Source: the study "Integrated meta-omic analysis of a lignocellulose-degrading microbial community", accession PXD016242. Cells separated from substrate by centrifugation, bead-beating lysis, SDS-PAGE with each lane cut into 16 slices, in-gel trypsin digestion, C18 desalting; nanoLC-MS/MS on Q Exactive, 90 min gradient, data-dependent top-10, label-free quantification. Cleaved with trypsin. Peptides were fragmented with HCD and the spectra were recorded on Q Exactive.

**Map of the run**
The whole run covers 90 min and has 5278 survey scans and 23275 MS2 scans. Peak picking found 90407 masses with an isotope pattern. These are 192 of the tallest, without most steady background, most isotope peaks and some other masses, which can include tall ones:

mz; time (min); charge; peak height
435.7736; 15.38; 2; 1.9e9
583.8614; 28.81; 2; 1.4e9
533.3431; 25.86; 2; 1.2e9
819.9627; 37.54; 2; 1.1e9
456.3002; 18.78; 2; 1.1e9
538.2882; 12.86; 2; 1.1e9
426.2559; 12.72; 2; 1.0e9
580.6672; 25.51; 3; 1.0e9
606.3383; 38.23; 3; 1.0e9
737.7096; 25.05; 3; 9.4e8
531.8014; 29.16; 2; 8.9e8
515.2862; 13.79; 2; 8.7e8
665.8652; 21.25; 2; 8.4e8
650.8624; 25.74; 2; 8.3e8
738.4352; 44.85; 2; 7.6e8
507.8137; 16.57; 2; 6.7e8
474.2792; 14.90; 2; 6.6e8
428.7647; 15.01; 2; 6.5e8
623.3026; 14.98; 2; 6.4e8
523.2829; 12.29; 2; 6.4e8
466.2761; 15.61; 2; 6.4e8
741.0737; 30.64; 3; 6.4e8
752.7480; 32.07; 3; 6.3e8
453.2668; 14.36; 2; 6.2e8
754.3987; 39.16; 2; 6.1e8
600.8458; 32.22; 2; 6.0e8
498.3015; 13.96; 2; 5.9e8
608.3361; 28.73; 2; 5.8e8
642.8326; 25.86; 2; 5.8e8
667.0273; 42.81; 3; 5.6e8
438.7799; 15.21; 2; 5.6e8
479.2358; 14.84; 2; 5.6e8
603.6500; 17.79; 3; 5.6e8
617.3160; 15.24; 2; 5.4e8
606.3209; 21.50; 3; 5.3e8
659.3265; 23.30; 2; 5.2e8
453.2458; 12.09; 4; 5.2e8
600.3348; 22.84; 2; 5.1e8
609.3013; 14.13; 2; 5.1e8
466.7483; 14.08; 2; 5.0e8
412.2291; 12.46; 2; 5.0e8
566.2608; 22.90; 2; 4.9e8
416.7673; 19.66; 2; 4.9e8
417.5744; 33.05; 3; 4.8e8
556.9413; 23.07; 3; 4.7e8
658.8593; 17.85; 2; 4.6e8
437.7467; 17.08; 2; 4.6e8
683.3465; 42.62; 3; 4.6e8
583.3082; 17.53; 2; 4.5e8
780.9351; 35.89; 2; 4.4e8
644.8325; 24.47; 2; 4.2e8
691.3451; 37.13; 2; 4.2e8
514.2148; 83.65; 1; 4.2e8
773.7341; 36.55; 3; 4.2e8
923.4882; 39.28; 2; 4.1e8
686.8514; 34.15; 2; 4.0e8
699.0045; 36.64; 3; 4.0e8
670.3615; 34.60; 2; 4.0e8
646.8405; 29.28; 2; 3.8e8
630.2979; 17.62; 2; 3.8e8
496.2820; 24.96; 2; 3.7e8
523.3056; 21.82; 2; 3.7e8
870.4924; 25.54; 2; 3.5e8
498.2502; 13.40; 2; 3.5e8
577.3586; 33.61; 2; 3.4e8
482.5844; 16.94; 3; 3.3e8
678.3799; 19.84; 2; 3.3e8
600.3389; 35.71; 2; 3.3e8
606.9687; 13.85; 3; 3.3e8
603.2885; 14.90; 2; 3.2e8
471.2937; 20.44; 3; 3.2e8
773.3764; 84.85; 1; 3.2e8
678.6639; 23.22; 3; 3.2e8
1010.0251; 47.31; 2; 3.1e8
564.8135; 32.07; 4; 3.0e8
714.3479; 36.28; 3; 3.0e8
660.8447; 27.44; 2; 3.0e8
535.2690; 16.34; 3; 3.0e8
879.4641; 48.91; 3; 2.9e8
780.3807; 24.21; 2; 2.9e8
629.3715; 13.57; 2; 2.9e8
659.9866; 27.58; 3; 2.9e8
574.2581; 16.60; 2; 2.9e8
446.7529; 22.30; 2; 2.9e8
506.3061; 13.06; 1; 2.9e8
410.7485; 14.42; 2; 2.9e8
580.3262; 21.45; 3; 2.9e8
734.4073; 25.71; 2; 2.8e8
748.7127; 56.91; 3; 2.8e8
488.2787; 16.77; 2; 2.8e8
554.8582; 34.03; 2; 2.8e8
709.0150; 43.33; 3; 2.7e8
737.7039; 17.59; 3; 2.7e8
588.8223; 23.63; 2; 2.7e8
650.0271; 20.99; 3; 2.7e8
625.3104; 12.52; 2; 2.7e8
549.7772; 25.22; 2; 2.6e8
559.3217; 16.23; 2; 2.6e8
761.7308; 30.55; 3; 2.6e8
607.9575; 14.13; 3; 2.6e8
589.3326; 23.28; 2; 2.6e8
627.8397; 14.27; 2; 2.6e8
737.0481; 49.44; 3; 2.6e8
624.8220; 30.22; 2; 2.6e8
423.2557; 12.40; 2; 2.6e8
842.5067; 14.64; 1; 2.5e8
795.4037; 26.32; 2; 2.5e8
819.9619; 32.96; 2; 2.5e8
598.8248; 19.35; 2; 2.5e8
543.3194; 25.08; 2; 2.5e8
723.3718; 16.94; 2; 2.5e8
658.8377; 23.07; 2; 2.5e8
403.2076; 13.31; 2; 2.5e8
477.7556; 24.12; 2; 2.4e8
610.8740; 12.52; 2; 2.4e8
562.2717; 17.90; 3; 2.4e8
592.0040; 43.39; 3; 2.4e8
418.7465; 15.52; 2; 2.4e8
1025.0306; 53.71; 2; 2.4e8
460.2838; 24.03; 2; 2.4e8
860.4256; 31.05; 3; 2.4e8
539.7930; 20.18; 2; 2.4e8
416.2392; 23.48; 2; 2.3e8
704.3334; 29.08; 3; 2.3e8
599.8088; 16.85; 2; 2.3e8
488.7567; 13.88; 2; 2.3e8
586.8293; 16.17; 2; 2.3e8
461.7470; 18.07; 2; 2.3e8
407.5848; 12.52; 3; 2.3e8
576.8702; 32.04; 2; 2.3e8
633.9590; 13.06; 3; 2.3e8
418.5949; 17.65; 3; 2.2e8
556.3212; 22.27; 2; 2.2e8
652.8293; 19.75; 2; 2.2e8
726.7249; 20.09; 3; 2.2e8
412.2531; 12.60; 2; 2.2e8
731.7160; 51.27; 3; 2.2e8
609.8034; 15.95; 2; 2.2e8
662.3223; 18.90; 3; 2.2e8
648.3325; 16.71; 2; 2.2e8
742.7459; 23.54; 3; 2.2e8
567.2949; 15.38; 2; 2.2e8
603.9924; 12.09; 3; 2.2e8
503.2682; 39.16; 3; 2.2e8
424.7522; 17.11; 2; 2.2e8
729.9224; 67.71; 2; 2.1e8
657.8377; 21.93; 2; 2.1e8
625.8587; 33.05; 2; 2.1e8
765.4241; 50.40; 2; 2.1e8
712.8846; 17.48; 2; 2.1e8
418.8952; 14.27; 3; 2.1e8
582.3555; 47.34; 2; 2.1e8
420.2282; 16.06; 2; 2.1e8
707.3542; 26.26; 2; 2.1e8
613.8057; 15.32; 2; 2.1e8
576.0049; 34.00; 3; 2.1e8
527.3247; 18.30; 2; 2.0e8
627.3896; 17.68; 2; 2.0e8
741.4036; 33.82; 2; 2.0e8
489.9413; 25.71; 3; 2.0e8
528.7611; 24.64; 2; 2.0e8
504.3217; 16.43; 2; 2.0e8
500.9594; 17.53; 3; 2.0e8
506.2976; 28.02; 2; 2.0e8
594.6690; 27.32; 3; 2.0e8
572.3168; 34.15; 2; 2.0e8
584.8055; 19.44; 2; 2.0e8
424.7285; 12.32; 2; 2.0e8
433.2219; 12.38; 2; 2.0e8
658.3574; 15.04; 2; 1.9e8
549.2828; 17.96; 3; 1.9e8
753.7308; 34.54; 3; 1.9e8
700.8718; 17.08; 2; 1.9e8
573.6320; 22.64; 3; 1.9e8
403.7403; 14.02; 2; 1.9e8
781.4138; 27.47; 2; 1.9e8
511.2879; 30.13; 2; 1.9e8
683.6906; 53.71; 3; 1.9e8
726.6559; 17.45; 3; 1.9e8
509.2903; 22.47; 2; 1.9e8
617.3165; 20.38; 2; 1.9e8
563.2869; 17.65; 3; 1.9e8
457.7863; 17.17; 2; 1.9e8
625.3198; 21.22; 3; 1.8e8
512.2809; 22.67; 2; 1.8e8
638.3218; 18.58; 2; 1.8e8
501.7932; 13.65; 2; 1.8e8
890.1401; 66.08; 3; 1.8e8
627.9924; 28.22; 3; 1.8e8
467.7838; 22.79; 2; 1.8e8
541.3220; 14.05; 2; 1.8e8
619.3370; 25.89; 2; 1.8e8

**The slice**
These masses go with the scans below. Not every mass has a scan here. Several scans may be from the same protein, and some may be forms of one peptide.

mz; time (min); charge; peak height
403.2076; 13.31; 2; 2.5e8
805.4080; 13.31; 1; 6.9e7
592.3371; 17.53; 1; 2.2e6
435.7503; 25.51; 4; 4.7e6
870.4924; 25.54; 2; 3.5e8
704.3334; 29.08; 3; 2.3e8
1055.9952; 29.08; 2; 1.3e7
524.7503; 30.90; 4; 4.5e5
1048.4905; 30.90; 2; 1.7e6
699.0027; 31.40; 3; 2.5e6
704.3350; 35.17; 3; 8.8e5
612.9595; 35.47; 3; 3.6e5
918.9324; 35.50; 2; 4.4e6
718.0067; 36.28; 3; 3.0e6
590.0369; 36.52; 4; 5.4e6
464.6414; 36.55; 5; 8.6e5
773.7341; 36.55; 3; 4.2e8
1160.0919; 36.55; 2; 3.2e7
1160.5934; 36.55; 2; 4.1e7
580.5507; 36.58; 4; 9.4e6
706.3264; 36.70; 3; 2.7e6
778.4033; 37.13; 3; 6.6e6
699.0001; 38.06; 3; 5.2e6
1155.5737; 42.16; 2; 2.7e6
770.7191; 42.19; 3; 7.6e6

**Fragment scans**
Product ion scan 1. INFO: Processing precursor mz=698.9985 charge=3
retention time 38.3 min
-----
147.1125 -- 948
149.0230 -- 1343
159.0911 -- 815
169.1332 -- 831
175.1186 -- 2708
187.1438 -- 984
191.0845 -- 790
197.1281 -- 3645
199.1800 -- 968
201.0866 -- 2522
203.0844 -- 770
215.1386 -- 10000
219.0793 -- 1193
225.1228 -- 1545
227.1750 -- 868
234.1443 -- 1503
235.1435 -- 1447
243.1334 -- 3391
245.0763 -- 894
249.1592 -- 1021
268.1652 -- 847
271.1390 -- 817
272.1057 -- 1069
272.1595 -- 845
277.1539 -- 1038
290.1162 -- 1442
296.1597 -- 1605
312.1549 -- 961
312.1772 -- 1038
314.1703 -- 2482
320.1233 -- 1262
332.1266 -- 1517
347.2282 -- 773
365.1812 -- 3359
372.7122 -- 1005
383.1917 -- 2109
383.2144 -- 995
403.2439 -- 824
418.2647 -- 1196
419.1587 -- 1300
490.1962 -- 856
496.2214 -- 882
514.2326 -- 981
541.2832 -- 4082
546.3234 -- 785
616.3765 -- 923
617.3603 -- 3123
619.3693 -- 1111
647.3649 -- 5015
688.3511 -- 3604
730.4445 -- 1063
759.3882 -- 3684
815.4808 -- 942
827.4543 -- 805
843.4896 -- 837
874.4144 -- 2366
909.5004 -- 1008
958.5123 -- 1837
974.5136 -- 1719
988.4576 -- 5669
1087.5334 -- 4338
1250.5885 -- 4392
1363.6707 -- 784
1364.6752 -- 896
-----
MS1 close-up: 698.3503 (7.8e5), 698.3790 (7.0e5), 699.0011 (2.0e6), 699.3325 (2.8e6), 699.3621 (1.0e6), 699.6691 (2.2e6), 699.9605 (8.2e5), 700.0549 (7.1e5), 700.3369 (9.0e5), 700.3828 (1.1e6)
Assignment: ELASMAEIYVNDAFGTAHR - 0.99
Peak labels:
- y(1), 175.1186
- SM-CO internal, 191.0845
- AE internal, 201.0866
- MA internal, 203.0844
- a(2), 215.1386
- SM internal, 219.0793
- b(2)-H2O, 225.1228
- b(2), 243.1334
- IY-CO internal, 249.1592
- ASM-H2O internal, 272.1057
- LAS internal, 272.1595
- IY internal, 277.1539
- ASM internal, 290.1162
- b(3)-H2O, 296.1597
- y(2), 312.1772
- b(3), 314.1703
- MAE internal, 332.1266
- b(4)-H2O, 383.1917
- y(3), 383.2144
- SMAE internal, 419.1587
- b(5)-H2O, 514.2326
- y(5), 541.2832
- y(6), 688.3511
- y(7), 759.3882
- y(8), 874.4144
- y(9), 988.4576
- y(10), 1087.5334
- y(11), 1250.5885
- y(12), 1363.6707
- y(12) iso1, 1364.6752

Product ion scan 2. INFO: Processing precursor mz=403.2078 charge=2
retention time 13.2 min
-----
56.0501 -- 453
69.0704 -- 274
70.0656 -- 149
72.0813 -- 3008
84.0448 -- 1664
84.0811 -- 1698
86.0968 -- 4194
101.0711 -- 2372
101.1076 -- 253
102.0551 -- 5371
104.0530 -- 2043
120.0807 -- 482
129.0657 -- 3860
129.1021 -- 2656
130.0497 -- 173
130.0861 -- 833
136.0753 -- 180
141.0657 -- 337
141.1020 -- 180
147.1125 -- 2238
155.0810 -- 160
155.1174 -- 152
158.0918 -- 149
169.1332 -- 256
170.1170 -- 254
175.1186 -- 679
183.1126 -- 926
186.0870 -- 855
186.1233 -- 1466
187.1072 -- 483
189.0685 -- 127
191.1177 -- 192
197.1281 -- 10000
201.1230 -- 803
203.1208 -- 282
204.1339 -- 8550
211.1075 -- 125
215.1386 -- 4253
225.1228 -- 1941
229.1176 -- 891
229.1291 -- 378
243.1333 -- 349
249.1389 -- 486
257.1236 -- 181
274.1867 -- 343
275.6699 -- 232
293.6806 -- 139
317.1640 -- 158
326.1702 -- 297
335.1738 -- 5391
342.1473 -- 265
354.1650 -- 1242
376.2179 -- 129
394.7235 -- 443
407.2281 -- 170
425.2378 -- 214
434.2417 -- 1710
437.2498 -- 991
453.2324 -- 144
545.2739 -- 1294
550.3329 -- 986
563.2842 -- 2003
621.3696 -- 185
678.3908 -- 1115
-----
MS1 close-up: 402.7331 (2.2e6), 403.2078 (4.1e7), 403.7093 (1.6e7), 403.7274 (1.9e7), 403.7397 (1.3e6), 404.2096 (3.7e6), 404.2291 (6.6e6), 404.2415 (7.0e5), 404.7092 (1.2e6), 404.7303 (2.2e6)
Assignment: EIEVMGK - 0.99
Peak labels:
- immonium V, 72.0813
- immonium E-H2O, 84.0448
- immonium K-NH3, 84.0811
- immonium L/I, 86.0968
- immonium K, 101.1076
- a(1), 102.0551
- immonium M, 104.0530
- y(1)-H2O, 129.1021
- y(1)-NH3, 130.0861
- y(1), 147.1125
- y(2)-H2O, 186.1233
- y(2)-NH3, 187.1072
- MG internal, 189.0685
- EV-CO internal, 201.1230
- y(2), 204.1339
- EV-H2O internal, 211.1075
- a(2), 215.1386
- b(2)-H2O, 225.1228
- EV internal, 229.1176
- b(2), 243.1333
- y(3)-H2O, 317.1640
- y(3), 335.1738
- b(3)-H2O, 354.1650
- y(4), 434.2417
- b(4)-H2O, 453.2324
- y(5)-H2O, 545.2739
- y(5), 563.2842

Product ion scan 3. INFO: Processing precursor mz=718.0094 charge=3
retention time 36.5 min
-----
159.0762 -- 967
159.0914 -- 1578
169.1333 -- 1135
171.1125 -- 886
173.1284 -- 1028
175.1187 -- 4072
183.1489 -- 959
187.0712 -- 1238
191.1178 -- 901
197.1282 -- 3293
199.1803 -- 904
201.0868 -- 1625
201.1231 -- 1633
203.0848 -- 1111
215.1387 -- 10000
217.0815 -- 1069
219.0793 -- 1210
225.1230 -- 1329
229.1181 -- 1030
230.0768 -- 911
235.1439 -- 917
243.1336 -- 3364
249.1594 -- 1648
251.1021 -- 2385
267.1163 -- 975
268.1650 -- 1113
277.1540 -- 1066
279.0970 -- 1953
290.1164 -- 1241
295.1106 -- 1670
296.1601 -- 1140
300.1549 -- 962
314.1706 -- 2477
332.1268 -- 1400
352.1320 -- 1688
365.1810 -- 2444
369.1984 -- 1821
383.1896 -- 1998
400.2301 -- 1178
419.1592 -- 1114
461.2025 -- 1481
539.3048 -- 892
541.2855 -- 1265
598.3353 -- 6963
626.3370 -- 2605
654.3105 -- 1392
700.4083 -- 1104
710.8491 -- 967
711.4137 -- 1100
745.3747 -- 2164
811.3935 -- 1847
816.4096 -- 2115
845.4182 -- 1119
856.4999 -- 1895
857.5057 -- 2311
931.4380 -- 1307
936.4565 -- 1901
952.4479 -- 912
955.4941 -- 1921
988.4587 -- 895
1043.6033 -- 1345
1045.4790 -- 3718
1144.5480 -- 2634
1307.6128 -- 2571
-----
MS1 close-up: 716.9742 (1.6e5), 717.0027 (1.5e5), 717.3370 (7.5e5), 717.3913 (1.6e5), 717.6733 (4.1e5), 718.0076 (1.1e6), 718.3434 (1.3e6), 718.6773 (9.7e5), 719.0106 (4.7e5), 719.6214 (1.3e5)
Compared with scan 1, this peptide measures about 57.03 Da heavier. The peaks in common include scan 1's b(2), b(3) and y(1). Shifted by that mass: scan 1's y(6) to 745.3747, y(7) to 816.4096, y(8) to 931.4380, y(9) to 1045.4790, y(10) to 1144.5480.
Assignment: ELASMAEIYVNDAFGTAH[+57.0215]R - 0.90
Peak labels:
- y(1), 175.1187
- a(2), 215.1387
- b(2)-H2O, 225.1230
- b(2), 243.1336
- ASM internal, 290.1164
- b(3)-H2O, 296.1601
- b(3), 314.1706
- MAE internal, 332.1268
- y(2), 369.1984
- b(4)-H2O, 383.1896
- SMAE internal, 419.1592
- y(4), 541.2855
- y(11)^2+, 654.3105
- y(12)^2+, 710.8491
- y(6), 745.3747
- y(7), 816.4096
- y(8), 931.4380
- y(9), 1045.4790
- y(10), 1144.5480
- y(11), 1307.6128

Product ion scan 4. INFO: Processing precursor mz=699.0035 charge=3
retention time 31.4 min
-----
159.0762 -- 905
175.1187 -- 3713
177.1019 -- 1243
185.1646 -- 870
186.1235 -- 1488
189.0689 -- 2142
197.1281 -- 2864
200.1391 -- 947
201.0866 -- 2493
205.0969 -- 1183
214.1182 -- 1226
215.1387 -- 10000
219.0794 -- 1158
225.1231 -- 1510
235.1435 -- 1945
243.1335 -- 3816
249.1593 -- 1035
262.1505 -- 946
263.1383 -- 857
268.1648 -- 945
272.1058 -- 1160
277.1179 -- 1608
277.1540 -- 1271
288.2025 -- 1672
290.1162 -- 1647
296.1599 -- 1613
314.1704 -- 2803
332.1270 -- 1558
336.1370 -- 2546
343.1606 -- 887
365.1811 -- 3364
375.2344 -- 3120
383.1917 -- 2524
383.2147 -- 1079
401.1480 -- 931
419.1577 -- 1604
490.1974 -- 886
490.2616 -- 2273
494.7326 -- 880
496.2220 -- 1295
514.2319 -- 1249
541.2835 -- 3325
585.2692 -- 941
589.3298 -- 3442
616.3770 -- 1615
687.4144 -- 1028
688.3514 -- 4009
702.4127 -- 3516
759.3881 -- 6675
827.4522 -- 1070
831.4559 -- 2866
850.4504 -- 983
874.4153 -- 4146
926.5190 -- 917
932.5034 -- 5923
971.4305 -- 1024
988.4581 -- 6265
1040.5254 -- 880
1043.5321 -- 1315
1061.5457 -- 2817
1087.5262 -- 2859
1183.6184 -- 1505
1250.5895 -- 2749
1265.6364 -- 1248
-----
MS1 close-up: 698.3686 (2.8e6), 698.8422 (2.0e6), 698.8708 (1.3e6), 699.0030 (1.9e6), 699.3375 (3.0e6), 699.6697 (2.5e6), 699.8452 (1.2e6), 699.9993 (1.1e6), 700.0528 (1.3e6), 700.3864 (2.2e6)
The same precursor as scan 1, but 7 min earlier. The peaks in common include that scan's y(3), y(5), y(6), y(7), y(8), y(9), y(10) and y(11).
Assignment: ELASMAEIYVNDAFGTAHR - 0.99
Peak labels:
- AS internal, 159.0762
- y(1), 175.1187
- FG-CO internal, 177.1019
- VN-CO internal, 186.1235
- AE internal, 201.0866
- FG internal, 205.0969
- VN internal, 214.1182
- a(2), 215.1387
- SM internal, 219.0794
- b(2)-H2O, 225.1231
- YV-CO internal, 235.1435
- b(2), 243.1335
- IY-CO internal, 249.1593
- YV internal, 263.1383
- ASM-H2O internal, 272.1058
- IY internal, 277.1540
- ASM internal, 290.1162
- b(3)-H2O, 296.1599
- b(3), 314.1704
- MAE internal, 332.1270
- b(4)-H2O, 383.1917
- y(3), 383.2147
- SMAE internal, 419.1577
- IYVN internal, 490.2616
- y(9)^2+, 494.7326
- b(5)-H2O, 514.2319
- y(5), 541.2835
- b(6)-H2O, 585.2692
- y(6), 688.3514
- y(7), 759.3881
- y(8), 874.4153
- y(9)-NH3, 971.4305
- y(9), 988.4581
- y(10), 1087.5262
- y(11), 1250.5895

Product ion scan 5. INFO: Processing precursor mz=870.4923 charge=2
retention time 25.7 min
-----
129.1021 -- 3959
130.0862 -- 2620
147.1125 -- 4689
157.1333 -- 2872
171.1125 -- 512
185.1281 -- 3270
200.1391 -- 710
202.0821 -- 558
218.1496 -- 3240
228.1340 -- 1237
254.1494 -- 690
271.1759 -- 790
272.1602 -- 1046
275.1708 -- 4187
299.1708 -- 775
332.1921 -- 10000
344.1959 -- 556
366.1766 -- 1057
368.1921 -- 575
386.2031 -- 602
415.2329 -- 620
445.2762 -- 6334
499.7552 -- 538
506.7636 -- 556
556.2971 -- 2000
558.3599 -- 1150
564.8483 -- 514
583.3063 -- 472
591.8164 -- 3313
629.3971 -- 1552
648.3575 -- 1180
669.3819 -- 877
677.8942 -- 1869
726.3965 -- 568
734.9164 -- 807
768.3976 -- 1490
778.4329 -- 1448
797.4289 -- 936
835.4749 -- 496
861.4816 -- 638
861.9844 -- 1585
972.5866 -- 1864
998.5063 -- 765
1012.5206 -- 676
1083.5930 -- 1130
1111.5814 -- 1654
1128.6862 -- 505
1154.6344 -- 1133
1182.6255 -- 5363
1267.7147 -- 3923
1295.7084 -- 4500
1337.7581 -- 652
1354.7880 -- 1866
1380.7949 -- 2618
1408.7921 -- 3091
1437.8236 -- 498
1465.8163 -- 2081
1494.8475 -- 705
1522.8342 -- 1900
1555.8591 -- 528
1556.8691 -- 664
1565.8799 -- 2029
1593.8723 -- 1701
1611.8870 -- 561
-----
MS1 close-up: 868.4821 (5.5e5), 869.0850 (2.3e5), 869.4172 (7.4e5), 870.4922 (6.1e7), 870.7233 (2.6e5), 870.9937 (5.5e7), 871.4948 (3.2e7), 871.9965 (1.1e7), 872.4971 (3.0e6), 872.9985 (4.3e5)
Assignment: ALSNPERPFVAILGGAK - 0.99
Peak labels:
- y(1)-H2O, 129.1021
- y(1)-NH3, 130.0862
- y(1), 147.1125
- a(2), 157.1333
- VA internal, 171.1125
- b(2), 185.1281
- y(2)-H2O, 200.1391
- SN internal, 202.0821
- y(2), 218.1496
- LGG internal, 228.1340
- b(3)-H2O, 254.1494
- b(3), 272.1602
- y(3), 275.1708
- LGGA internal, 299.1708
- y(4), 332.1921
- PFV internal, 344.1959
- b(4)-H2O, 368.1921
- b(4), 386.2031
- PFVA internal, 415.2329
- y(5), 445.2762
- b(9)^2+, 506.7636
- b(10)^2+, 556.2971
- y(6), 558.3599
- y(11)^2+, 564.8483
- b(11)-NH3^2+, 583.3063
- b(11)^2+, 591.8164
- y(7), 629.3971
- b(12)^2+, 648.3575
- y(13)-NH3^2+, 669.3819
- y(13)^2+, 677.8942
- y(14)-NH3^2+, 726.3965
- y(14)^2+, 734.9164
- b(7), 768.3976
- y(15)^2+, 778.4329
- parent-H2O^2+, 861.4816
- parent-NH3^2+, 861.9844
- y(10), 972.5866
- b(9), 1012.5206
- a(10), 1083.5930
- b(10), 1111.5814
- y(11), 1128.6862
- a(11), 1154.6344
- b(11), 1182.6255
- a(12), 1267.7147
- b(12), 1295.7084
- y(13)-NH3, 1337.7581
- y(13), 1354.7880
- a(13), 1380.7949
- b(13), 1408.7921
- a(14), 1437.8236
- b(14), 1465.8163
- a(15), 1494.8475
- b(15), 1522.8342
- y(15), 1555.8591
- y(15) iso1, 1556.8691
- a(16), 1565.8799
- b(16), 1593.8723

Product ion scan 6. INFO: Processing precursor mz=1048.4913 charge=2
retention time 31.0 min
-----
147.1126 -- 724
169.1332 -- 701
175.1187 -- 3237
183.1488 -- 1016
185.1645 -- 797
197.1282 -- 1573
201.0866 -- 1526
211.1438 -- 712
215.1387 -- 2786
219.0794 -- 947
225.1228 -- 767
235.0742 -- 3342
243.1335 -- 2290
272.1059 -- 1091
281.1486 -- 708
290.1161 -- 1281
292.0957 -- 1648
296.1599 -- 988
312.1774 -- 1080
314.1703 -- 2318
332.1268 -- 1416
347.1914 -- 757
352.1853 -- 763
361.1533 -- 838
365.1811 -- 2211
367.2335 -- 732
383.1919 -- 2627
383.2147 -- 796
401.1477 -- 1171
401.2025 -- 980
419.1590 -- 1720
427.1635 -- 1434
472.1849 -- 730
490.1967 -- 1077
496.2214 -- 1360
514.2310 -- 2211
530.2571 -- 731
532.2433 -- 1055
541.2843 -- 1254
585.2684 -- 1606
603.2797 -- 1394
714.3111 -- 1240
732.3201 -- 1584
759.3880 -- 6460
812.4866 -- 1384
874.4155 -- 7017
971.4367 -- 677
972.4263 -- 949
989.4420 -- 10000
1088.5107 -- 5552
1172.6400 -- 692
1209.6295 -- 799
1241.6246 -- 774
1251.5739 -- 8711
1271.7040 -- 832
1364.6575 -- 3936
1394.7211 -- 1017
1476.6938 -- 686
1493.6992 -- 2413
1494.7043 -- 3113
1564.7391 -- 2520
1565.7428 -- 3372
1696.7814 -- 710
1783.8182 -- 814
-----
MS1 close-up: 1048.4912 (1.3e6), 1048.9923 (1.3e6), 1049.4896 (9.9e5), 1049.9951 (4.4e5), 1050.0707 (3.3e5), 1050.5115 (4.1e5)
Compared with scan 4, this peptide measures about 0.98 Da heavier. Recurring here: scan 4's b(2), b(3), y(1), y(3), y(5), y(7) and y(8). Moved by the same mass: that scan's y(9) to 989.4420, y(10) to 1088.5107, y(11) to 1251.5739.
Assignment: ELASMAEIYVN[+0.9840]DAFGTAHR - 0.99
Peak labels:
- y(1), 175.1187
- AE internal, 201.0866
- a(2), 215.1387
- SM internal, 219.0794
- b(2)-H2O, 225.1228
- b(2), 243.1335
- ASM-H2O internal, 272.1059
- ASM internal, 290.1161
- b(3)-H2O, 296.1599
- y(2), 312.1774
- b(3), 314.1703
- MAE internal, 332.1268
- ASMA internal, 361.1533
- b(4)-H2O, 383.1919
- y(3), 383.2147
- b(4), 401.2025
- SMAE internal, 419.1590
- b(5)-H2O, 514.2310
- b(5), 532.2433
- y(5), 541.2843
- b(6)-H2O, 585.2684
- b(6), 603.2797
- b(7)-H2O, 714.3111
- b(7), 732.3201
- y(7), 759.3880
- y(8), 874.4155
- y(9)-H2O, 971.4367
- y(9), 989.4420
- y(10), 1088.5107
- y(11), 1251.5739
- y(12), 1364.6575
- y(13), 1493.6992
- y(13) iso1, 1494.7043
- y(14), 1564.7391
- y(14) iso1, 1565.7428

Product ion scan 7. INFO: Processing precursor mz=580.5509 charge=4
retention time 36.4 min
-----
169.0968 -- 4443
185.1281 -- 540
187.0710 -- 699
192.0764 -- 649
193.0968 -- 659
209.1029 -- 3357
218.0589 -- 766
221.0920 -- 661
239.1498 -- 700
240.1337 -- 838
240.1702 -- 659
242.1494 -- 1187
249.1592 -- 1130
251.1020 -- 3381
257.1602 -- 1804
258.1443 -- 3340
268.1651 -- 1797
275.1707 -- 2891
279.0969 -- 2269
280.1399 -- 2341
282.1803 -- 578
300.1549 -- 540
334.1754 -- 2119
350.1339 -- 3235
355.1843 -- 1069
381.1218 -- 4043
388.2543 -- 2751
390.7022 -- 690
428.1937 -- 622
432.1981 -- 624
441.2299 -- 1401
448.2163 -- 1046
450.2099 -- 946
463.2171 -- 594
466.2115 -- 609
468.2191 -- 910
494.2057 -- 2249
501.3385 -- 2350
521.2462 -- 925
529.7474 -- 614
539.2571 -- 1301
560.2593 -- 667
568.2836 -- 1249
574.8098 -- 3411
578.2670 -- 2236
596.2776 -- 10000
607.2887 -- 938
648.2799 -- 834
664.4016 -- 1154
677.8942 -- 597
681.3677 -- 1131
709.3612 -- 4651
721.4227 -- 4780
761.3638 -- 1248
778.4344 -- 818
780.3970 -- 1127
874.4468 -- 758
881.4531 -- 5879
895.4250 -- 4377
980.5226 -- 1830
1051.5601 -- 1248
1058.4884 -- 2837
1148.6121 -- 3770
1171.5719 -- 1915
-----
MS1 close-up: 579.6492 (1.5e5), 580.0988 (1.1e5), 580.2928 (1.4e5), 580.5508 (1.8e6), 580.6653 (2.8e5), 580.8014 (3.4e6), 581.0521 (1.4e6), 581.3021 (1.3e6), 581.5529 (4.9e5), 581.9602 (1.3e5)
Assignment: AHASTAGLADYLPAVC[+57.0215]GYLIQK - 0.99
Peak labels:
- PA internal, 169.0968
- LA internal, 185.1281
- AD internal, 187.0710
- GY-CO internal, 193.0968
- b(2), 209.1029
- C[+57.0215]G internal, 218.0589
- GY internal, 221.0920
- IQ internal, 242.1494
- DY-CO internal, 251.1020
- y(2)-H2O, 257.1602
- y(2)-NH3, 258.1443
- PAV internal, 268.1651
- y(2), 275.1707
- DY internal, 279.0969
- b(3), 280.1399
- LPA internal, 282.1803
- LAD internal, 300.1549
- GYL internal, 334.1754
- ADY internal, 350.1339
- b(8)^2+, 355.1843
- C[+57.0215]GY internal, 381.1218
- y(3), 388.2543
- b(9)^2+, 390.7022
- PAVC[+57.0215] internal, 428.1937
- y(7)^2+, 441.2299
- b(10)^2+, 448.2163
- b(5)-H2O, 450.2099
- LADY internal, 463.2171
- b(5), 468.2191
- C[+57.0215]GYL internal, 494.2057
- y(4), 501.3385
- b(6)-H2O, 521.2462
- b(11)^2+, 529.7474
- b(6), 539.2571
- a(7), 568.2836
- y(10)^2+, 574.8098
- b(7)-H2O, 578.2670
- b(7), 596.2776
- PAVC[+57.0215]GY internal, 648.2799
- y(5), 664.4016
- a(8), 681.3677
- b(8), 709.3612
- y(6), 721.4227
- b(9), 780.3970
- y(7), 881.4531
- b(10), 895.4250
- y(8), 980.5226
- y(9), 1051.5601
- b(11), 1058.4884
- y(10), 1148.6121
- b(12), 1171.5719

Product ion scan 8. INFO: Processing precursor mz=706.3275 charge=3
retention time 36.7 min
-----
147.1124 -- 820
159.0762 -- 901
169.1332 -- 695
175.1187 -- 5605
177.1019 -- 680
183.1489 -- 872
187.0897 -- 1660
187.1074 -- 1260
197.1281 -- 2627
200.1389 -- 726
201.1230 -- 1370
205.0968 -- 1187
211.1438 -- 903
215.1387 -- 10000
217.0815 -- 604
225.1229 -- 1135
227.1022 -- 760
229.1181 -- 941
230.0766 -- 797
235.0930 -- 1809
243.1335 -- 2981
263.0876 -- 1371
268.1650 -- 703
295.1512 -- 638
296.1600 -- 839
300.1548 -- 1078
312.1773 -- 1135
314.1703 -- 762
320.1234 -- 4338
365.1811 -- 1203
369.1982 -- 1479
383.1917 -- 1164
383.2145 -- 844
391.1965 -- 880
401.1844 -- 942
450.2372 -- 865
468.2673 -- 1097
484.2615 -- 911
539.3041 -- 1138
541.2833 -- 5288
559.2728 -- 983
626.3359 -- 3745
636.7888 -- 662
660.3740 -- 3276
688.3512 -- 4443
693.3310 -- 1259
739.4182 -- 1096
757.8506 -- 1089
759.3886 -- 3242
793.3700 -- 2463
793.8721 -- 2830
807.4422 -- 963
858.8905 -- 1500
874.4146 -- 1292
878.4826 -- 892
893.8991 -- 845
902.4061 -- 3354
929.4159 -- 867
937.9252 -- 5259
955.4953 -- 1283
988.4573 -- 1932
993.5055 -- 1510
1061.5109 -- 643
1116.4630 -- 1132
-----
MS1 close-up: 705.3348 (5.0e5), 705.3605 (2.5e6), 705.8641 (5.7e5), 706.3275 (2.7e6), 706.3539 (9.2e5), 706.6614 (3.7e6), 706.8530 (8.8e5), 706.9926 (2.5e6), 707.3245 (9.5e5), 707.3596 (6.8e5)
Assignment: no confident match

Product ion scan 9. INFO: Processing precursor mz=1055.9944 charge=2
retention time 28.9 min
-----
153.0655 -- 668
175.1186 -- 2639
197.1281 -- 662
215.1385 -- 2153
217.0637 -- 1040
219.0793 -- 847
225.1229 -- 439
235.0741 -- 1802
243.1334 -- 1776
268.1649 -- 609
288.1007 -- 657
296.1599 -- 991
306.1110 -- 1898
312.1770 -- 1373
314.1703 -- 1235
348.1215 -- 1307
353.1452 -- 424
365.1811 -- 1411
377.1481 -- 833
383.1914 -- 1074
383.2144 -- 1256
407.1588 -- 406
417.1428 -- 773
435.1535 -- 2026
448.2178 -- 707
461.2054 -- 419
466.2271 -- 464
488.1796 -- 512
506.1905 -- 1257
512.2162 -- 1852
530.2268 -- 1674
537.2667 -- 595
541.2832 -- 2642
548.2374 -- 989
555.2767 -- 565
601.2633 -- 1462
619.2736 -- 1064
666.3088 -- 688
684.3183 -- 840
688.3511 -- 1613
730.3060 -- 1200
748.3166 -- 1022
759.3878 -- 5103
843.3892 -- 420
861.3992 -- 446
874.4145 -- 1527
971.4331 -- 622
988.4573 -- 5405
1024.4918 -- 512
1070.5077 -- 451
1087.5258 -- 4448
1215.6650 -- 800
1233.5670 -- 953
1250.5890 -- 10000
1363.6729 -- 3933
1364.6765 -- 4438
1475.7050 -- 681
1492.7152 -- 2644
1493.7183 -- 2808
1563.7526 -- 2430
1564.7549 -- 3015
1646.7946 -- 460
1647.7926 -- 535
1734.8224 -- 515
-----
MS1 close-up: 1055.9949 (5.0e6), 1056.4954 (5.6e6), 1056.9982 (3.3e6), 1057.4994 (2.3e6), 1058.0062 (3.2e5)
Against scan 4, this peptide measures about 15.99 Da heavier. Shared peaks include scan 4's y(3), y(5), y(6), y(7), y(8), y(9), y(10) and y(11).
Assignment: ELASM[+15.9949]AEIYVNDAFGTAHR - 0.99
Peak labels:
- y(1), 175.1186
- a(2), 215.1385
- SM[+15.9949]-H2O internal, 217.0637
- M[+15.9949]A internal, 219.0793
- b(2)-H2O, 225.1229
- SM[+15.9949] internal, 235.0741
- b(2), 243.1334
- ASM[+15.9949]-H2O internal, 288.1007
- b(3)-H2O, 296.1599
- ASM[+15.9949] internal, 306.1110
- y(2), 312.1770
- b(3), 314.1703
- M[+15.9949]AE internal, 348.1215
- ASM[+15.9949]A internal, 377.1481
- b(4)-H2O, 383.1914
- y(3), 383.2144
- SM[+15.9949]AE internal, 435.1535
- M[+15.9949]AEI internal, 461.2054
- b(5)-H2O, 530.2268
- y(5), 541.2832
- b(5), 548.2374
- b(6)-CH4SO, 555.2767
- b(6)-H2O, 601.2633
- b(6), 619.2736
- b(7)-CH4SO, 684.3183
- y(6), 688.3511
- b(7)-H2O, 730.3060
- b(7), 748.3166
- y(7), 759.3878
- b(8)-H2O, 843.3892
- b(8), 861.3992
- y(8), 874.4145
- y(9)-NH3, 971.4331
- y(9), 988.4573
- y(10)-NH3, 1070.5077
- y(10), 1087.5258
- y(11)-NH3, 1233.5670
- y(11), 1250.5890
- y(12), 1363.6729
- y(12) iso1, 1364.6765
- y(13), 1492.7152
- y(13) iso1, 1493.7183
- y(14), 1563.7526
- y(14) iso1, 1564.7549
- y(15)-CH4SO, 1646.7946
- y(15)-CH4SO iso1, 1647.7926

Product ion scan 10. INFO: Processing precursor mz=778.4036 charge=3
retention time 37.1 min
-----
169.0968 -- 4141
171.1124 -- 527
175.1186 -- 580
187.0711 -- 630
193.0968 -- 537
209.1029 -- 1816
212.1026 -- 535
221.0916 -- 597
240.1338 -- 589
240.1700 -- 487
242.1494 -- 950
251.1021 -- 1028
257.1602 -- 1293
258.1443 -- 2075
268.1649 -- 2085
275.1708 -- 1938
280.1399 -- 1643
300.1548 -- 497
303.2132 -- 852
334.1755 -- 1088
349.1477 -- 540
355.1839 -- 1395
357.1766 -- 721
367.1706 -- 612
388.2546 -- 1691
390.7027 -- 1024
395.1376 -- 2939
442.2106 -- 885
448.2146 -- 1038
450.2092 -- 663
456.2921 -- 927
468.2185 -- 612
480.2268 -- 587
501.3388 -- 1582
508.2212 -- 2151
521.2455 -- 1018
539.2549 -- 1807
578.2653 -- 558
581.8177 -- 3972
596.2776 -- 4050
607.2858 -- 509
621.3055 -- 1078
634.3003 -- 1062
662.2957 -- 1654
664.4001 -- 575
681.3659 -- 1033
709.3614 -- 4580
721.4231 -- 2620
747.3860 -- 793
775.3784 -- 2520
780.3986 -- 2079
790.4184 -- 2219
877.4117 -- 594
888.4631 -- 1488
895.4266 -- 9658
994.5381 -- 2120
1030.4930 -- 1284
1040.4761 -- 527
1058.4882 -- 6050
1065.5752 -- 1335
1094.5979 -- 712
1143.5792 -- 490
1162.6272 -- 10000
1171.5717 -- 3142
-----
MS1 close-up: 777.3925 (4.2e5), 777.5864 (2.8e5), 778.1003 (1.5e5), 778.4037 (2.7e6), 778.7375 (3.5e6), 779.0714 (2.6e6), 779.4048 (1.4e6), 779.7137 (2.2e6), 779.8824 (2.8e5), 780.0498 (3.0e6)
Compared with scan 7, this peptide measures about 14.01 Da heavier. Recurring here: scan 7's b(10)^2+, b(11), b(12), y(2), y(3), y(4), y(5) and y(6). Shifted by that mass, divided by the ion's charge: scan 7's y(8) to 994.5381, y(9) to 1065.5752, y(10) to 1162.6272, y(10)^2+ to 581.8177.
Assignment: AHASTAGLADYLPAVC[+71.0371]GYLIQK - 0.75
Peak labels:
- PA internal, 169.0968
- GL internal, 171.1124
- AD internal, 187.0711
- GY-CO internal, 193.0968
- b(2), 209.1029
- GY internal, 221.0916
- IQ internal, 242.1494
- y(2)-H2O, 257.1602
- y(2)-NH3, 258.1443
- PAV internal, 268.1649
- y(2), 275.1708
- b(3), 280.1399
- LAD internal, 300.1548
- GYL internal, 334.1755
- b(8)^2+, 355.1839
- GLAD internal, 357.1766
- b(4), 367.1706
- y(3), 388.2546
- b(9)^2+, 390.7027
- C[+71.0371]GY internal, 395.1376
- PAVC[+71.0371] internal, 442.2106
- b(10)^2+, 448.2146
- b(5)-H2O, 450.2092
- b(5), 468.2185
- y(4), 501.3388
- C[+71.0371]GYL internal, 508.2212
- b(6)-H2O, 521.2455
- b(6), 539.2549
- b(7)-H2O, 578.2653
- y(10)^2+, 581.8177
- b(7), 596.2776
- PAVC[+71.0371]GY internal, 662.2957
- y(5), 664.4001
- a(8), 681.3659
- b(8), 709.3614
- y(6), 721.4231
- b(9), 780.3986
- b(10)-H2O, 877.4117
- b(10), 895.4266
- y(8), 994.5381
- a(11), 1030.4930
- b(11)-H2O, 1040.4761
- b(11), 1058.4882
- y(9), 1065.5752
- a(12), 1143.5792
- y(10), 1162.6272
- b(12), 1171.5717

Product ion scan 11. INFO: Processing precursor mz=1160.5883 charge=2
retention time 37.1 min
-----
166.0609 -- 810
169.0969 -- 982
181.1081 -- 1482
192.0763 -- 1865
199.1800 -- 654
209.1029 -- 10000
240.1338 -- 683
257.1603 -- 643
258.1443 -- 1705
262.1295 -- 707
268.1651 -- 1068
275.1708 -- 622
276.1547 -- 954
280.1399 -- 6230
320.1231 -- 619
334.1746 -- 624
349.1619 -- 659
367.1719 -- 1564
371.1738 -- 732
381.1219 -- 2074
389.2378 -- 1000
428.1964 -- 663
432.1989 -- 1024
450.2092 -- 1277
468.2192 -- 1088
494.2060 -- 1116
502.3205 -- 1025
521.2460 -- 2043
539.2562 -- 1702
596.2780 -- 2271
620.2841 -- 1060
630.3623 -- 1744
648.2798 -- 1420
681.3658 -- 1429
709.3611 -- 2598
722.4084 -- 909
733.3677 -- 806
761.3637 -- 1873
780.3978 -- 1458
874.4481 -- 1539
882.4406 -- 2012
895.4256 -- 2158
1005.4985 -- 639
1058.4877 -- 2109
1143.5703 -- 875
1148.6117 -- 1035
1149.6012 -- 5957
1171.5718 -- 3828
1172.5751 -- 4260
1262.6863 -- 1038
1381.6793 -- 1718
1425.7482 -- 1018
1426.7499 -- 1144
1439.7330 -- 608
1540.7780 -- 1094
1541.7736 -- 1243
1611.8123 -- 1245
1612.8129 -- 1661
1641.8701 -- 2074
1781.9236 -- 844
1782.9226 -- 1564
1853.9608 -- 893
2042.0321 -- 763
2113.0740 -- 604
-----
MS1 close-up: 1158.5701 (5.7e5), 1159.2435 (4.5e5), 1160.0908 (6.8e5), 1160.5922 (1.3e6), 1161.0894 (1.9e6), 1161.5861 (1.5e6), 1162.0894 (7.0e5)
Relative to scan 7, the neutral mass is about 0.99 Da heavier. Recurring here: scan 7's b(5), b(6), b(7), b(8), b(9), b(10), b(11) and b(12). Shifted by that mass: that scan's y(2) to 276.1547, y(3) to 389.2378, y(4) to 502.3205, y(6) to 722.4084, y(7) to 882.4406.
Assignment: AHASTAGLADYLPAVC[+57.0215]GYLIQ[+0.9840]K - 0.75
Peak labels:
- PA internal, 169.0969
- a(2), 181.1081
- b(2), 209.1029
- y(2)-H2O, 258.1443
- b(3)-H2O, 262.1295
- PAV internal, 268.1651
- y(2), 276.1547
- b(3), 280.1399
- GYL internal, 334.1746
- b(4)-H2O, 349.1619
- b(4), 367.1719
- C[+57.0215]GY internal, 381.1219
- y(3), 389.2378
- PAVC[+57.0215] internal, 428.1964
- b(5)-H2O, 450.2092
- b(5), 468.2192
- C[+57.0215]GYL internal, 494.2060
- y(4), 502.3205
- b(6)-H2O, 521.2460
- b(6), 539.2562
- b(7), 596.2780
- PAVC[+57.0215]GY internal, 648.2798
- a(8), 681.3658
- b(8), 709.3611
- y(6), 722.4084
- b(9), 780.3978
- y(7), 882.4406
- b(10), 895.4256
- b(11), 1058.4877
- a(12), 1143.5703
- y(10), 1149.6012
- b(12), 1171.5718
- b(12) iso1, 1172.5751
- y(11), 1262.6863
- y(12), 1425.7482
- y(12) iso1, 1426.7499
- y(13), 1540.7780
- y(13) iso1, 1541.7736
- y(14), 1611.8123
- y(14) iso1, 1612.8129
- y(16), 1781.9236
- y(16) iso1, 1782.9226

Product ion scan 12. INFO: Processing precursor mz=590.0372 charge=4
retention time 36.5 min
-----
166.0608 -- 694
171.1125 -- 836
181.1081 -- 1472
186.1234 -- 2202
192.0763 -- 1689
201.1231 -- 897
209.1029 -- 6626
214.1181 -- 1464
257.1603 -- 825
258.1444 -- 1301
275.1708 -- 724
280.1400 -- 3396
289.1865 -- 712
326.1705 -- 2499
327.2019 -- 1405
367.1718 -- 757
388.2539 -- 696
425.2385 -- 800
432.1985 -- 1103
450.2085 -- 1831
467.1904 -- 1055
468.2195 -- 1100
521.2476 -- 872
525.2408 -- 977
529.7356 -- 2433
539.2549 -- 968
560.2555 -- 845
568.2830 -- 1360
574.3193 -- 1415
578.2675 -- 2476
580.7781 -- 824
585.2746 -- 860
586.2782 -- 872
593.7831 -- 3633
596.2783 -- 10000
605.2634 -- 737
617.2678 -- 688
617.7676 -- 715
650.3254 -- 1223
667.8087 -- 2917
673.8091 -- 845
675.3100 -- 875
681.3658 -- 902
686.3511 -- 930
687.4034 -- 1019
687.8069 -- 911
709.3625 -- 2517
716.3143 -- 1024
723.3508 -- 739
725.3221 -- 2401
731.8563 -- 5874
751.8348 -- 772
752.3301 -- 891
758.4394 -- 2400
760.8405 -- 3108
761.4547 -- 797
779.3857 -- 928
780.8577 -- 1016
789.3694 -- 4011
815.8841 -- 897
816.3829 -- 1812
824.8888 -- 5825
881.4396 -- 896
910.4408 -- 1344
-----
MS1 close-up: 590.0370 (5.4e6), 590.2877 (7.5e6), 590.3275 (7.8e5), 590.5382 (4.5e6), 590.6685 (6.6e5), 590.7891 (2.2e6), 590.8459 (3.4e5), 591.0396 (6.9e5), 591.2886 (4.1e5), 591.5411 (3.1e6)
Against scan 7, the neutral mass is about 37.95 Da heavier. The peaks in common include that scan's b(2), b(3), b(5), b(6), b(7), b(8), y(2) and y(3). Shifted by that mass, divided by the ion's charge: that scan's b(10)^2+ to 467.1904.
Assignment: AHASTAGLADYLPAVC[+57.0215]GYLIQK with a calcium ion in place of two protons (+37.947 Da); the site is not settled - 0.90
Peak labels:
- GL internal, 171.1125
- a(2), 181.1081
- b(2), 209.1029
- y(2)-H2O, 257.1603
- y(2)-NH3, 258.1444
- y(2), 275.1708
- b(3), 280.1400
- b(4), 367.1718
- y(3), 388.2539
- b(5)-H2O, 450.2085
- b(10)^2+, 467.1904
- b(5), 468.2195
- b(6)-H2O, 521.2476
- b(6), 539.2549
- a(7), 568.2830
- b(7)-H2O, 578.2675
- b(7), 596.2783
- b(12)^2+, 605.2634
- a(8), 681.3658
- b(8), 709.3625
- y(13)-NH3^2+, 780.8577
- y(13)^2+, 789.3694
- y(14)-H2O^2+, 815.8841
- y(14)^2+, 824.8888

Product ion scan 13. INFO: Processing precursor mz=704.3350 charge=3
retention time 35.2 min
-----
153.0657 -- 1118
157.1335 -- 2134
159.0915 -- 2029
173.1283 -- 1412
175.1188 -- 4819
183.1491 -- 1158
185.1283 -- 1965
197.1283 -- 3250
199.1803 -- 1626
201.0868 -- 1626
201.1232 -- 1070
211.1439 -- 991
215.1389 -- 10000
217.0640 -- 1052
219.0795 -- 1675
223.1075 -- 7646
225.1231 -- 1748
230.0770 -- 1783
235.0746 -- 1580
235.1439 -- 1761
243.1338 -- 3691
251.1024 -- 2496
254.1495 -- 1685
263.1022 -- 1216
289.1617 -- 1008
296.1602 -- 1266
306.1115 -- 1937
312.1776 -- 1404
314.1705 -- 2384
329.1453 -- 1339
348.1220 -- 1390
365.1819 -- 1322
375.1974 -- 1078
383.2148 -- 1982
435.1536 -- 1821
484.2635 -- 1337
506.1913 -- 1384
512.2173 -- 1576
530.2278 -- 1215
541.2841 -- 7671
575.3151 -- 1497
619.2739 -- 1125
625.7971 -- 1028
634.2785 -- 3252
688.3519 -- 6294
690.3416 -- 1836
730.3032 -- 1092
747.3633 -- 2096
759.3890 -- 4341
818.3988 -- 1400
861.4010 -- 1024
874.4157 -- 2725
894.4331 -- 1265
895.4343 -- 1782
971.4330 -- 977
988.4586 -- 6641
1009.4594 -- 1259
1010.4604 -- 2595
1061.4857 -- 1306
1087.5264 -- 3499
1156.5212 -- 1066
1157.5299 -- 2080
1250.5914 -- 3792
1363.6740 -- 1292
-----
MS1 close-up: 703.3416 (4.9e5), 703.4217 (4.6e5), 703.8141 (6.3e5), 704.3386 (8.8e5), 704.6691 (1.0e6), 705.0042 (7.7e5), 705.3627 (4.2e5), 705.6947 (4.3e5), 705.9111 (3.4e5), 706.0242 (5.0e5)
The same neutral mass as scan 9, in a different charge state, but 6 min later. The peaks in common include scan 9's y(5), y(6), y(7), y(8), y(9), y(10), y(11) and y(12).
Assignment: ELASM[+15.9949]AEIYVNDAFGTAHR - 0.99
Peak labels:
- LA-CO internal, 157.1335
- y(1), 175.1188
- LA internal, 185.1283
- AE internal, 201.0868
- a(2), 215.1389
- SM[+15.9949]-H2O internal, 217.0640
- M[+15.9949]A internal, 219.0795
- b(2)-H2O, 225.1231
- ND internal, 230.0770
- SM[+15.9949] internal, 235.0746
- b(2), 243.1338
- b(3)-H2O, 296.1602
- ASM[+15.9949] internal, 306.1115
- y(2), 312.1776
- b(3), 314.1705
- VND internal, 329.1453
- M[+15.9949]AE internal, 348.1220
- y(3), 383.2148
- SM[+15.9949]AE internal, 435.1536
- y(4), 484.2635
- b(5)-H2O, 530.2278
- y(5), 541.2841
- b(6), 619.2739
- y(11)^2+, 625.7971
- y(6), 688.3519
- b(7)-H2O, 730.3032
- y(7), 759.3890
- b(8), 861.4010
- y(8), 874.4157
- y(9)-NH3, 971.4330
- y(9), 988.4586
- y(10), 1087.5264
- y(11), 1250.5914
- y(12), 1363.6740

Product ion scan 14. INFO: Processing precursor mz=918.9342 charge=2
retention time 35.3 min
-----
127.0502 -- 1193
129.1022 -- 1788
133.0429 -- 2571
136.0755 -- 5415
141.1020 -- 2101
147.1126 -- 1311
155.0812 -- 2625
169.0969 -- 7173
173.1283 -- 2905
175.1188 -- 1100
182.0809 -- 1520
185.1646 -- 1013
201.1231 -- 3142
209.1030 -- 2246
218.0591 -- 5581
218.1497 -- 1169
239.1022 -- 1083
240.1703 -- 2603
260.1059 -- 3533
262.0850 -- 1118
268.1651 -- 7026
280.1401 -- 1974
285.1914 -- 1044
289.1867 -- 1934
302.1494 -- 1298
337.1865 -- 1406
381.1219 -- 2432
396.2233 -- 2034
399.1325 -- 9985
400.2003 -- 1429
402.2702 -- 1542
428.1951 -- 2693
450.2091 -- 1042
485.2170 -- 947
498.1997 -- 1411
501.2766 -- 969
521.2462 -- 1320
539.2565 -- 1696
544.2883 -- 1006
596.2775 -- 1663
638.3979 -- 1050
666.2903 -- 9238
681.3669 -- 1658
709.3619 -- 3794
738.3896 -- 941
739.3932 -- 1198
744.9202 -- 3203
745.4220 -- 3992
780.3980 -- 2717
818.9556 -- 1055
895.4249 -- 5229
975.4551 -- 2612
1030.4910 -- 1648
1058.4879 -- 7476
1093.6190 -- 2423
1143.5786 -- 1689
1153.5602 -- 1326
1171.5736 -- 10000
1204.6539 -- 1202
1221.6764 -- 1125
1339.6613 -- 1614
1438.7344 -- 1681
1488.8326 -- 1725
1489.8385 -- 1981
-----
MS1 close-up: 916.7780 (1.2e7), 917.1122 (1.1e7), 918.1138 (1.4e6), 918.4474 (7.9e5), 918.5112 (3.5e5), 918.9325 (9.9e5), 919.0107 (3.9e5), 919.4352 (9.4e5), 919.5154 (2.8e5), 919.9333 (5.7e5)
Relative to scan 7, this peptide measures about 482.32 Da lighter. Recurring here: that scan's b(3), b(6), b(7), b(8), b(9), b(10), b(11) and b(12). Shifted by that mass: that scan's y(5) to 182.0809 (y(1) here), y(6) to 239.1022 (y(2) here), y(7) to 399.1325 (y(3) here), y(8) to 498.1997 (y(4) here), y(10) to 666.2903 (y(6) here).
Assignment: AHASTAGLADYLPAVC[+57.0215]GY - 0.99
Peak labels:
- immonium C(cam), 133.0429
- immonium Y, 136.0755
- PA-CO internal, 141.1020
- PA internal, 169.0969
- y(1), 182.0809
- b(2), 209.1030
- C[+57.0215]G internal, 218.0591
- y(2), 239.1022
- VC[+57.0215] internal, 260.1059
- PAV internal, 268.1651
- b(3), 280.1401
- y(3)-H2O, 381.1219
- y(3), 399.1325
- PAVC[+57.0215] internal, 428.1951
- b(5)-H2O, 450.2091
- PAVC[+57.0215]G internal, 485.2170
- y(4), 498.1997
- b(6)-H2O, 521.2462
- b(6), 539.2565
- b(7), 596.2775
- y(6), 666.2903
- a(8), 681.3669
- b(8), 709.3619
- b(9), 780.3980
- b(10), 895.4249
- a(11), 1030.4910
- b(11), 1058.4879
- a(12), 1143.5786
- b(12)-H2O, 1153.5602
- b(12), 1171.5736
- b(14), 1339.6613
- b(15), 1438.7344

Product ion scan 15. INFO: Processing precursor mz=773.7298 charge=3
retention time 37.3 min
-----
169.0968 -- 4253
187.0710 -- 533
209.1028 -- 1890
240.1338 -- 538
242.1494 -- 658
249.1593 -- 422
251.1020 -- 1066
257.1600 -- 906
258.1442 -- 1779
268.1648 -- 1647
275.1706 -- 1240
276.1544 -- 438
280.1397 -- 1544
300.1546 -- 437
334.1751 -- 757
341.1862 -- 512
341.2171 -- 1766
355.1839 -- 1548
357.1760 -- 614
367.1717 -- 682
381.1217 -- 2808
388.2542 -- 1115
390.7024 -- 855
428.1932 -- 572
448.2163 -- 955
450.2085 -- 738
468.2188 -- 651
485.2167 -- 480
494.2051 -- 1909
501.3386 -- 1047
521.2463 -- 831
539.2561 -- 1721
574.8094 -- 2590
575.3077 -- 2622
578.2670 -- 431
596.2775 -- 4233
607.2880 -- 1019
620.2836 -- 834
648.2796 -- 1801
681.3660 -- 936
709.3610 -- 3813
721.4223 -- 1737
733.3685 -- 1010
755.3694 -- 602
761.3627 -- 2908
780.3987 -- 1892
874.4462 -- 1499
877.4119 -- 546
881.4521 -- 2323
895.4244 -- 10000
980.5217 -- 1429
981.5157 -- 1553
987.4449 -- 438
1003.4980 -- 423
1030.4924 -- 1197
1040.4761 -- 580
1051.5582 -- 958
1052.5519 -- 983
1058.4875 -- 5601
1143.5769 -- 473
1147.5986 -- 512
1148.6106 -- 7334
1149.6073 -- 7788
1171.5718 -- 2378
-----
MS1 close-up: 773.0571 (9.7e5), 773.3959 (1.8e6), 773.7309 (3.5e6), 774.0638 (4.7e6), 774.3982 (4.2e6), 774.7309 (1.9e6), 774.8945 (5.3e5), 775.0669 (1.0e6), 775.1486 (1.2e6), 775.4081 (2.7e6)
Same neutral mass as scan 7, in a different charge state. The peaks in common include scan 7's y(3), y(4), y(6), y(7), y(8), y(9), y(10) and y(10)^2+.
Assignment: AHASTAGLADYLPAVC[+57.0215]GYLIQK - 0.99
Peak labels:
- PA internal, 169.0968
- AD internal, 187.0710
- b(2), 209.1028
- IQ internal, 242.1494
- y(2)-H2O, 257.1600
- y(2)-NH3, 258.1442
- PAV internal, 268.1648
- y(2), 275.1706
- b(3), 280.1397
- LAD internal, 300.1546
- GYL internal, 334.1751
- b(8)^2+, 355.1839
- GLAD internal, 357.1760
- b(4), 367.1717
- C[+57.0215]GY internal, 381.1217
- y(3), 388.2542
- b(9)^2+, 390.7024
- PAVC[+57.0215] internal, 428.1932
- b(10)^2+, 448.2163
- b(5)-H2O, 450.2085
- b(5), 468.2188
- PAVC[+57.0215]G internal, 485.2167
- C[+57.0215]GYL internal, 494.2051
- y(4), 501.3386
- b(6)-H2O, 521.2463
- b(6), 539.2561
- y(10)^2+, 574.8094
- y(10)^2+ iso1, 575.3077
- b(7)-H2O, 578.2670
- b(7), 596.2775
- PAVC[+57.0215]GY internal, 648.2796
- a(8), 681.3660
- b(8), 709.3610
- y(6), 721.4223
- b(9), 780.3987
- b(10)-H2O, 877.4119
- y(7), 881.4521
- b(10), 895.4244
- y(8), 980.5217
- a(11), 1030.4924
- b(11)-H2O, 1040.4761
- y(9), 1051.5582
- b(11), 1058.4875
- a(12), 1143.5769
- y(10), 1148.6106
- y(10) iso1, 1149.6073
- b(12), 1171.5718

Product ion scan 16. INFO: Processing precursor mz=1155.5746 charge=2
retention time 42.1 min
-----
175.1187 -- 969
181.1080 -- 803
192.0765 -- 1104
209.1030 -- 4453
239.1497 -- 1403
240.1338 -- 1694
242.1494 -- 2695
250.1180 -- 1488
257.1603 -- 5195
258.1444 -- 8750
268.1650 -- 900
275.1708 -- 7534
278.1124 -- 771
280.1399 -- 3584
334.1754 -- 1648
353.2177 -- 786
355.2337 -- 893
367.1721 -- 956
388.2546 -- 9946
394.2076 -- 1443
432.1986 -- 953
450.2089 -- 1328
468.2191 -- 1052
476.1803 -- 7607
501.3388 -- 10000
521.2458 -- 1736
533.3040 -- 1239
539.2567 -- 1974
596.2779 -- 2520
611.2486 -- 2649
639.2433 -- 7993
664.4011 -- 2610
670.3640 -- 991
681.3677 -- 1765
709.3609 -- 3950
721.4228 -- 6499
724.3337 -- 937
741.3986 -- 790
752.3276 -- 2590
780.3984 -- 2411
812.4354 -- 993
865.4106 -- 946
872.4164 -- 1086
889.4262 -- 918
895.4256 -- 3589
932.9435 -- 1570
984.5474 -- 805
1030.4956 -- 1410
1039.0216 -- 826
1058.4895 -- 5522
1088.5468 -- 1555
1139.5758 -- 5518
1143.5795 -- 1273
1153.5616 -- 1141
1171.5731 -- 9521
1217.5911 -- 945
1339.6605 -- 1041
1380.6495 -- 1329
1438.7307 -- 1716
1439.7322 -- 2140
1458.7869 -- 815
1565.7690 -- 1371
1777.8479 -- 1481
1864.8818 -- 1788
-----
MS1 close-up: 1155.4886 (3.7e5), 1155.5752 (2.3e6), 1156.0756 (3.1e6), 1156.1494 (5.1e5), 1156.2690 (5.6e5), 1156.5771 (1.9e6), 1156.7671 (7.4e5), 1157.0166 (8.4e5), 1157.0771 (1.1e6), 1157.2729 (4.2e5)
Compared with scan 15, the neutral mass is about 9.03 Da lighter. The peaks in common include that scan's b(9), b(10), b(11), b(12), y(2), y(3), y(4) and y(6). Moved by the same mass: scan 15's y(7) to 872.4164, y(10) to 1139.5758.
Assignment: AHASTAGLADYLPAVC[+47.9847]GYLIQK - 0.90
Peak labels:
- a(2), 181.1080
- b(2), 209.1030
- IQ internal, 242.1494
- y(2)-H2O, 257.1603
- y(2)-NH3, 258.1444
- PAV internal, 268.1650
- y(2), 275.1708
- b(3), 280.1399
- GYL internal, 334.1754
- LIQ internal, 355.2337
- b(4), 367.1721
- y(3), 388.2546
- b(5)-H2O, 450.2089
- b(5), 468.2191
- PAVC[+47.9847]G internal, 476.1803
- y(4), 501.3388
- b(6)-H2O, 521.2458
- b(6), 539.2567
- b(7), 596.2779
- PAVC[+47.9847]GY internal, 639.2433
- y(5), 664.4011
- a(8), 681.3677
- b(8), 709.3609
- y(6), 721.4228
- b(9), 780.3984
- y(7), 872.4164
- b(10), 895.4256
- a(11), 1030.4956
- b(11), 1058.4895
- y(10), 1139.5758
- a(12), 1143.5795
- b(12)-H2O, 1153.5616
- b(12), 1171.5731
- b(14), 1339.6605
- b(15), 1438.7307
- b(15) iso1, 1439.7322

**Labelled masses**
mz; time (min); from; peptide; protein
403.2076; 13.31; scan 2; EIEVMGK; pgk
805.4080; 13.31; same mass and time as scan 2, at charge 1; EIEVMGK; pgk
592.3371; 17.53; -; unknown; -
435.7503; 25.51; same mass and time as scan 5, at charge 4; ALSNPERPFVAILGGAK; pgk
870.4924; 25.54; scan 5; ALSNPERPFVAILGGAK; pgk
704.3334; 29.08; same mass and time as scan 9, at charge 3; ELASM[+15.9949]AEIYVNDAFGTAHR; pgk
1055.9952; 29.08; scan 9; ELASM[+15.9949]AEIYVNDAFGTAHR; pgk
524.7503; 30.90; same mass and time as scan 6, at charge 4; ELASMAEIYVN[+0.9840]DAFGTAHR; pgk
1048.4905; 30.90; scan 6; ELASMAEIYVN[+0.9840]DAFGTAHR; pgk
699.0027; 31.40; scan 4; ELASMAEIYVNDAFGTAHR; pgk
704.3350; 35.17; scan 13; ELASM[+15.9949]AEIYVNDAFGTAHR; pgk
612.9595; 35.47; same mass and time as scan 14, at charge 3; AHASTAGLADYLPAVC[+57.0215]GY; pgk
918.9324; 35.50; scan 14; AHASTAGLADYLPAVC[+57.0215]GY; pgk
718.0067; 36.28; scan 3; ELASMAEIYVNDAFGTAH[+57.0215]R; pgk
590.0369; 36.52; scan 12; AHASTAGLADYLPAVC[+57.0215]GYLIQK with a calcium ion in place of two protons (+37.947 Da) (unlocalised); pgk
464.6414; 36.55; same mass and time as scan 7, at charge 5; AHASTAGLADYLPAVC[+57.0215]GYLIQK; pgk
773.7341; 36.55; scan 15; AHASTAGLADYLPAVC[+57.0215]GYLIQK; pgk
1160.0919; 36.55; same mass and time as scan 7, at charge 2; AHASTAGLADYLPAVC[+57.0215]GYLIQK; pgk
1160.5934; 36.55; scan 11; AHASTAGLADYLPAVC[+57.0215]GYLIQ[+0.9840]K (uncertain); pgk, if the peptide is right
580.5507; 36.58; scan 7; AHASTAGLADYLPAVC[+57.0215]GYLIQK; pgk
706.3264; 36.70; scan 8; unknown; -
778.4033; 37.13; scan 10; AHASTAGLADYLPAVC[+71.0371]GYLIQK (uncertain); pgk, if the peptide is right
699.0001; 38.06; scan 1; ELASMAEIYVNDAFGTAHR; pgk
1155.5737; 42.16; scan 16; AHASTAGLADYLPAVC[+47.9847]GYLIQK; pgk
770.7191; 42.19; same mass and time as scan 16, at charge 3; AHASTAGLADYLPAVC[+47.9847]GYLIQK; pgk

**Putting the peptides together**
- Scans 1, 2, 3, 4, 5, 6, 7, 9, 12, 13, 14, 15 and 16: 5 peptides of Phosphoglycerate kinase (pgk, A3DBQ0, Acetivibrio thermocellus). These scans cover residues 137-201 of its 397 residues. Scans 10 and 11 may belong here too.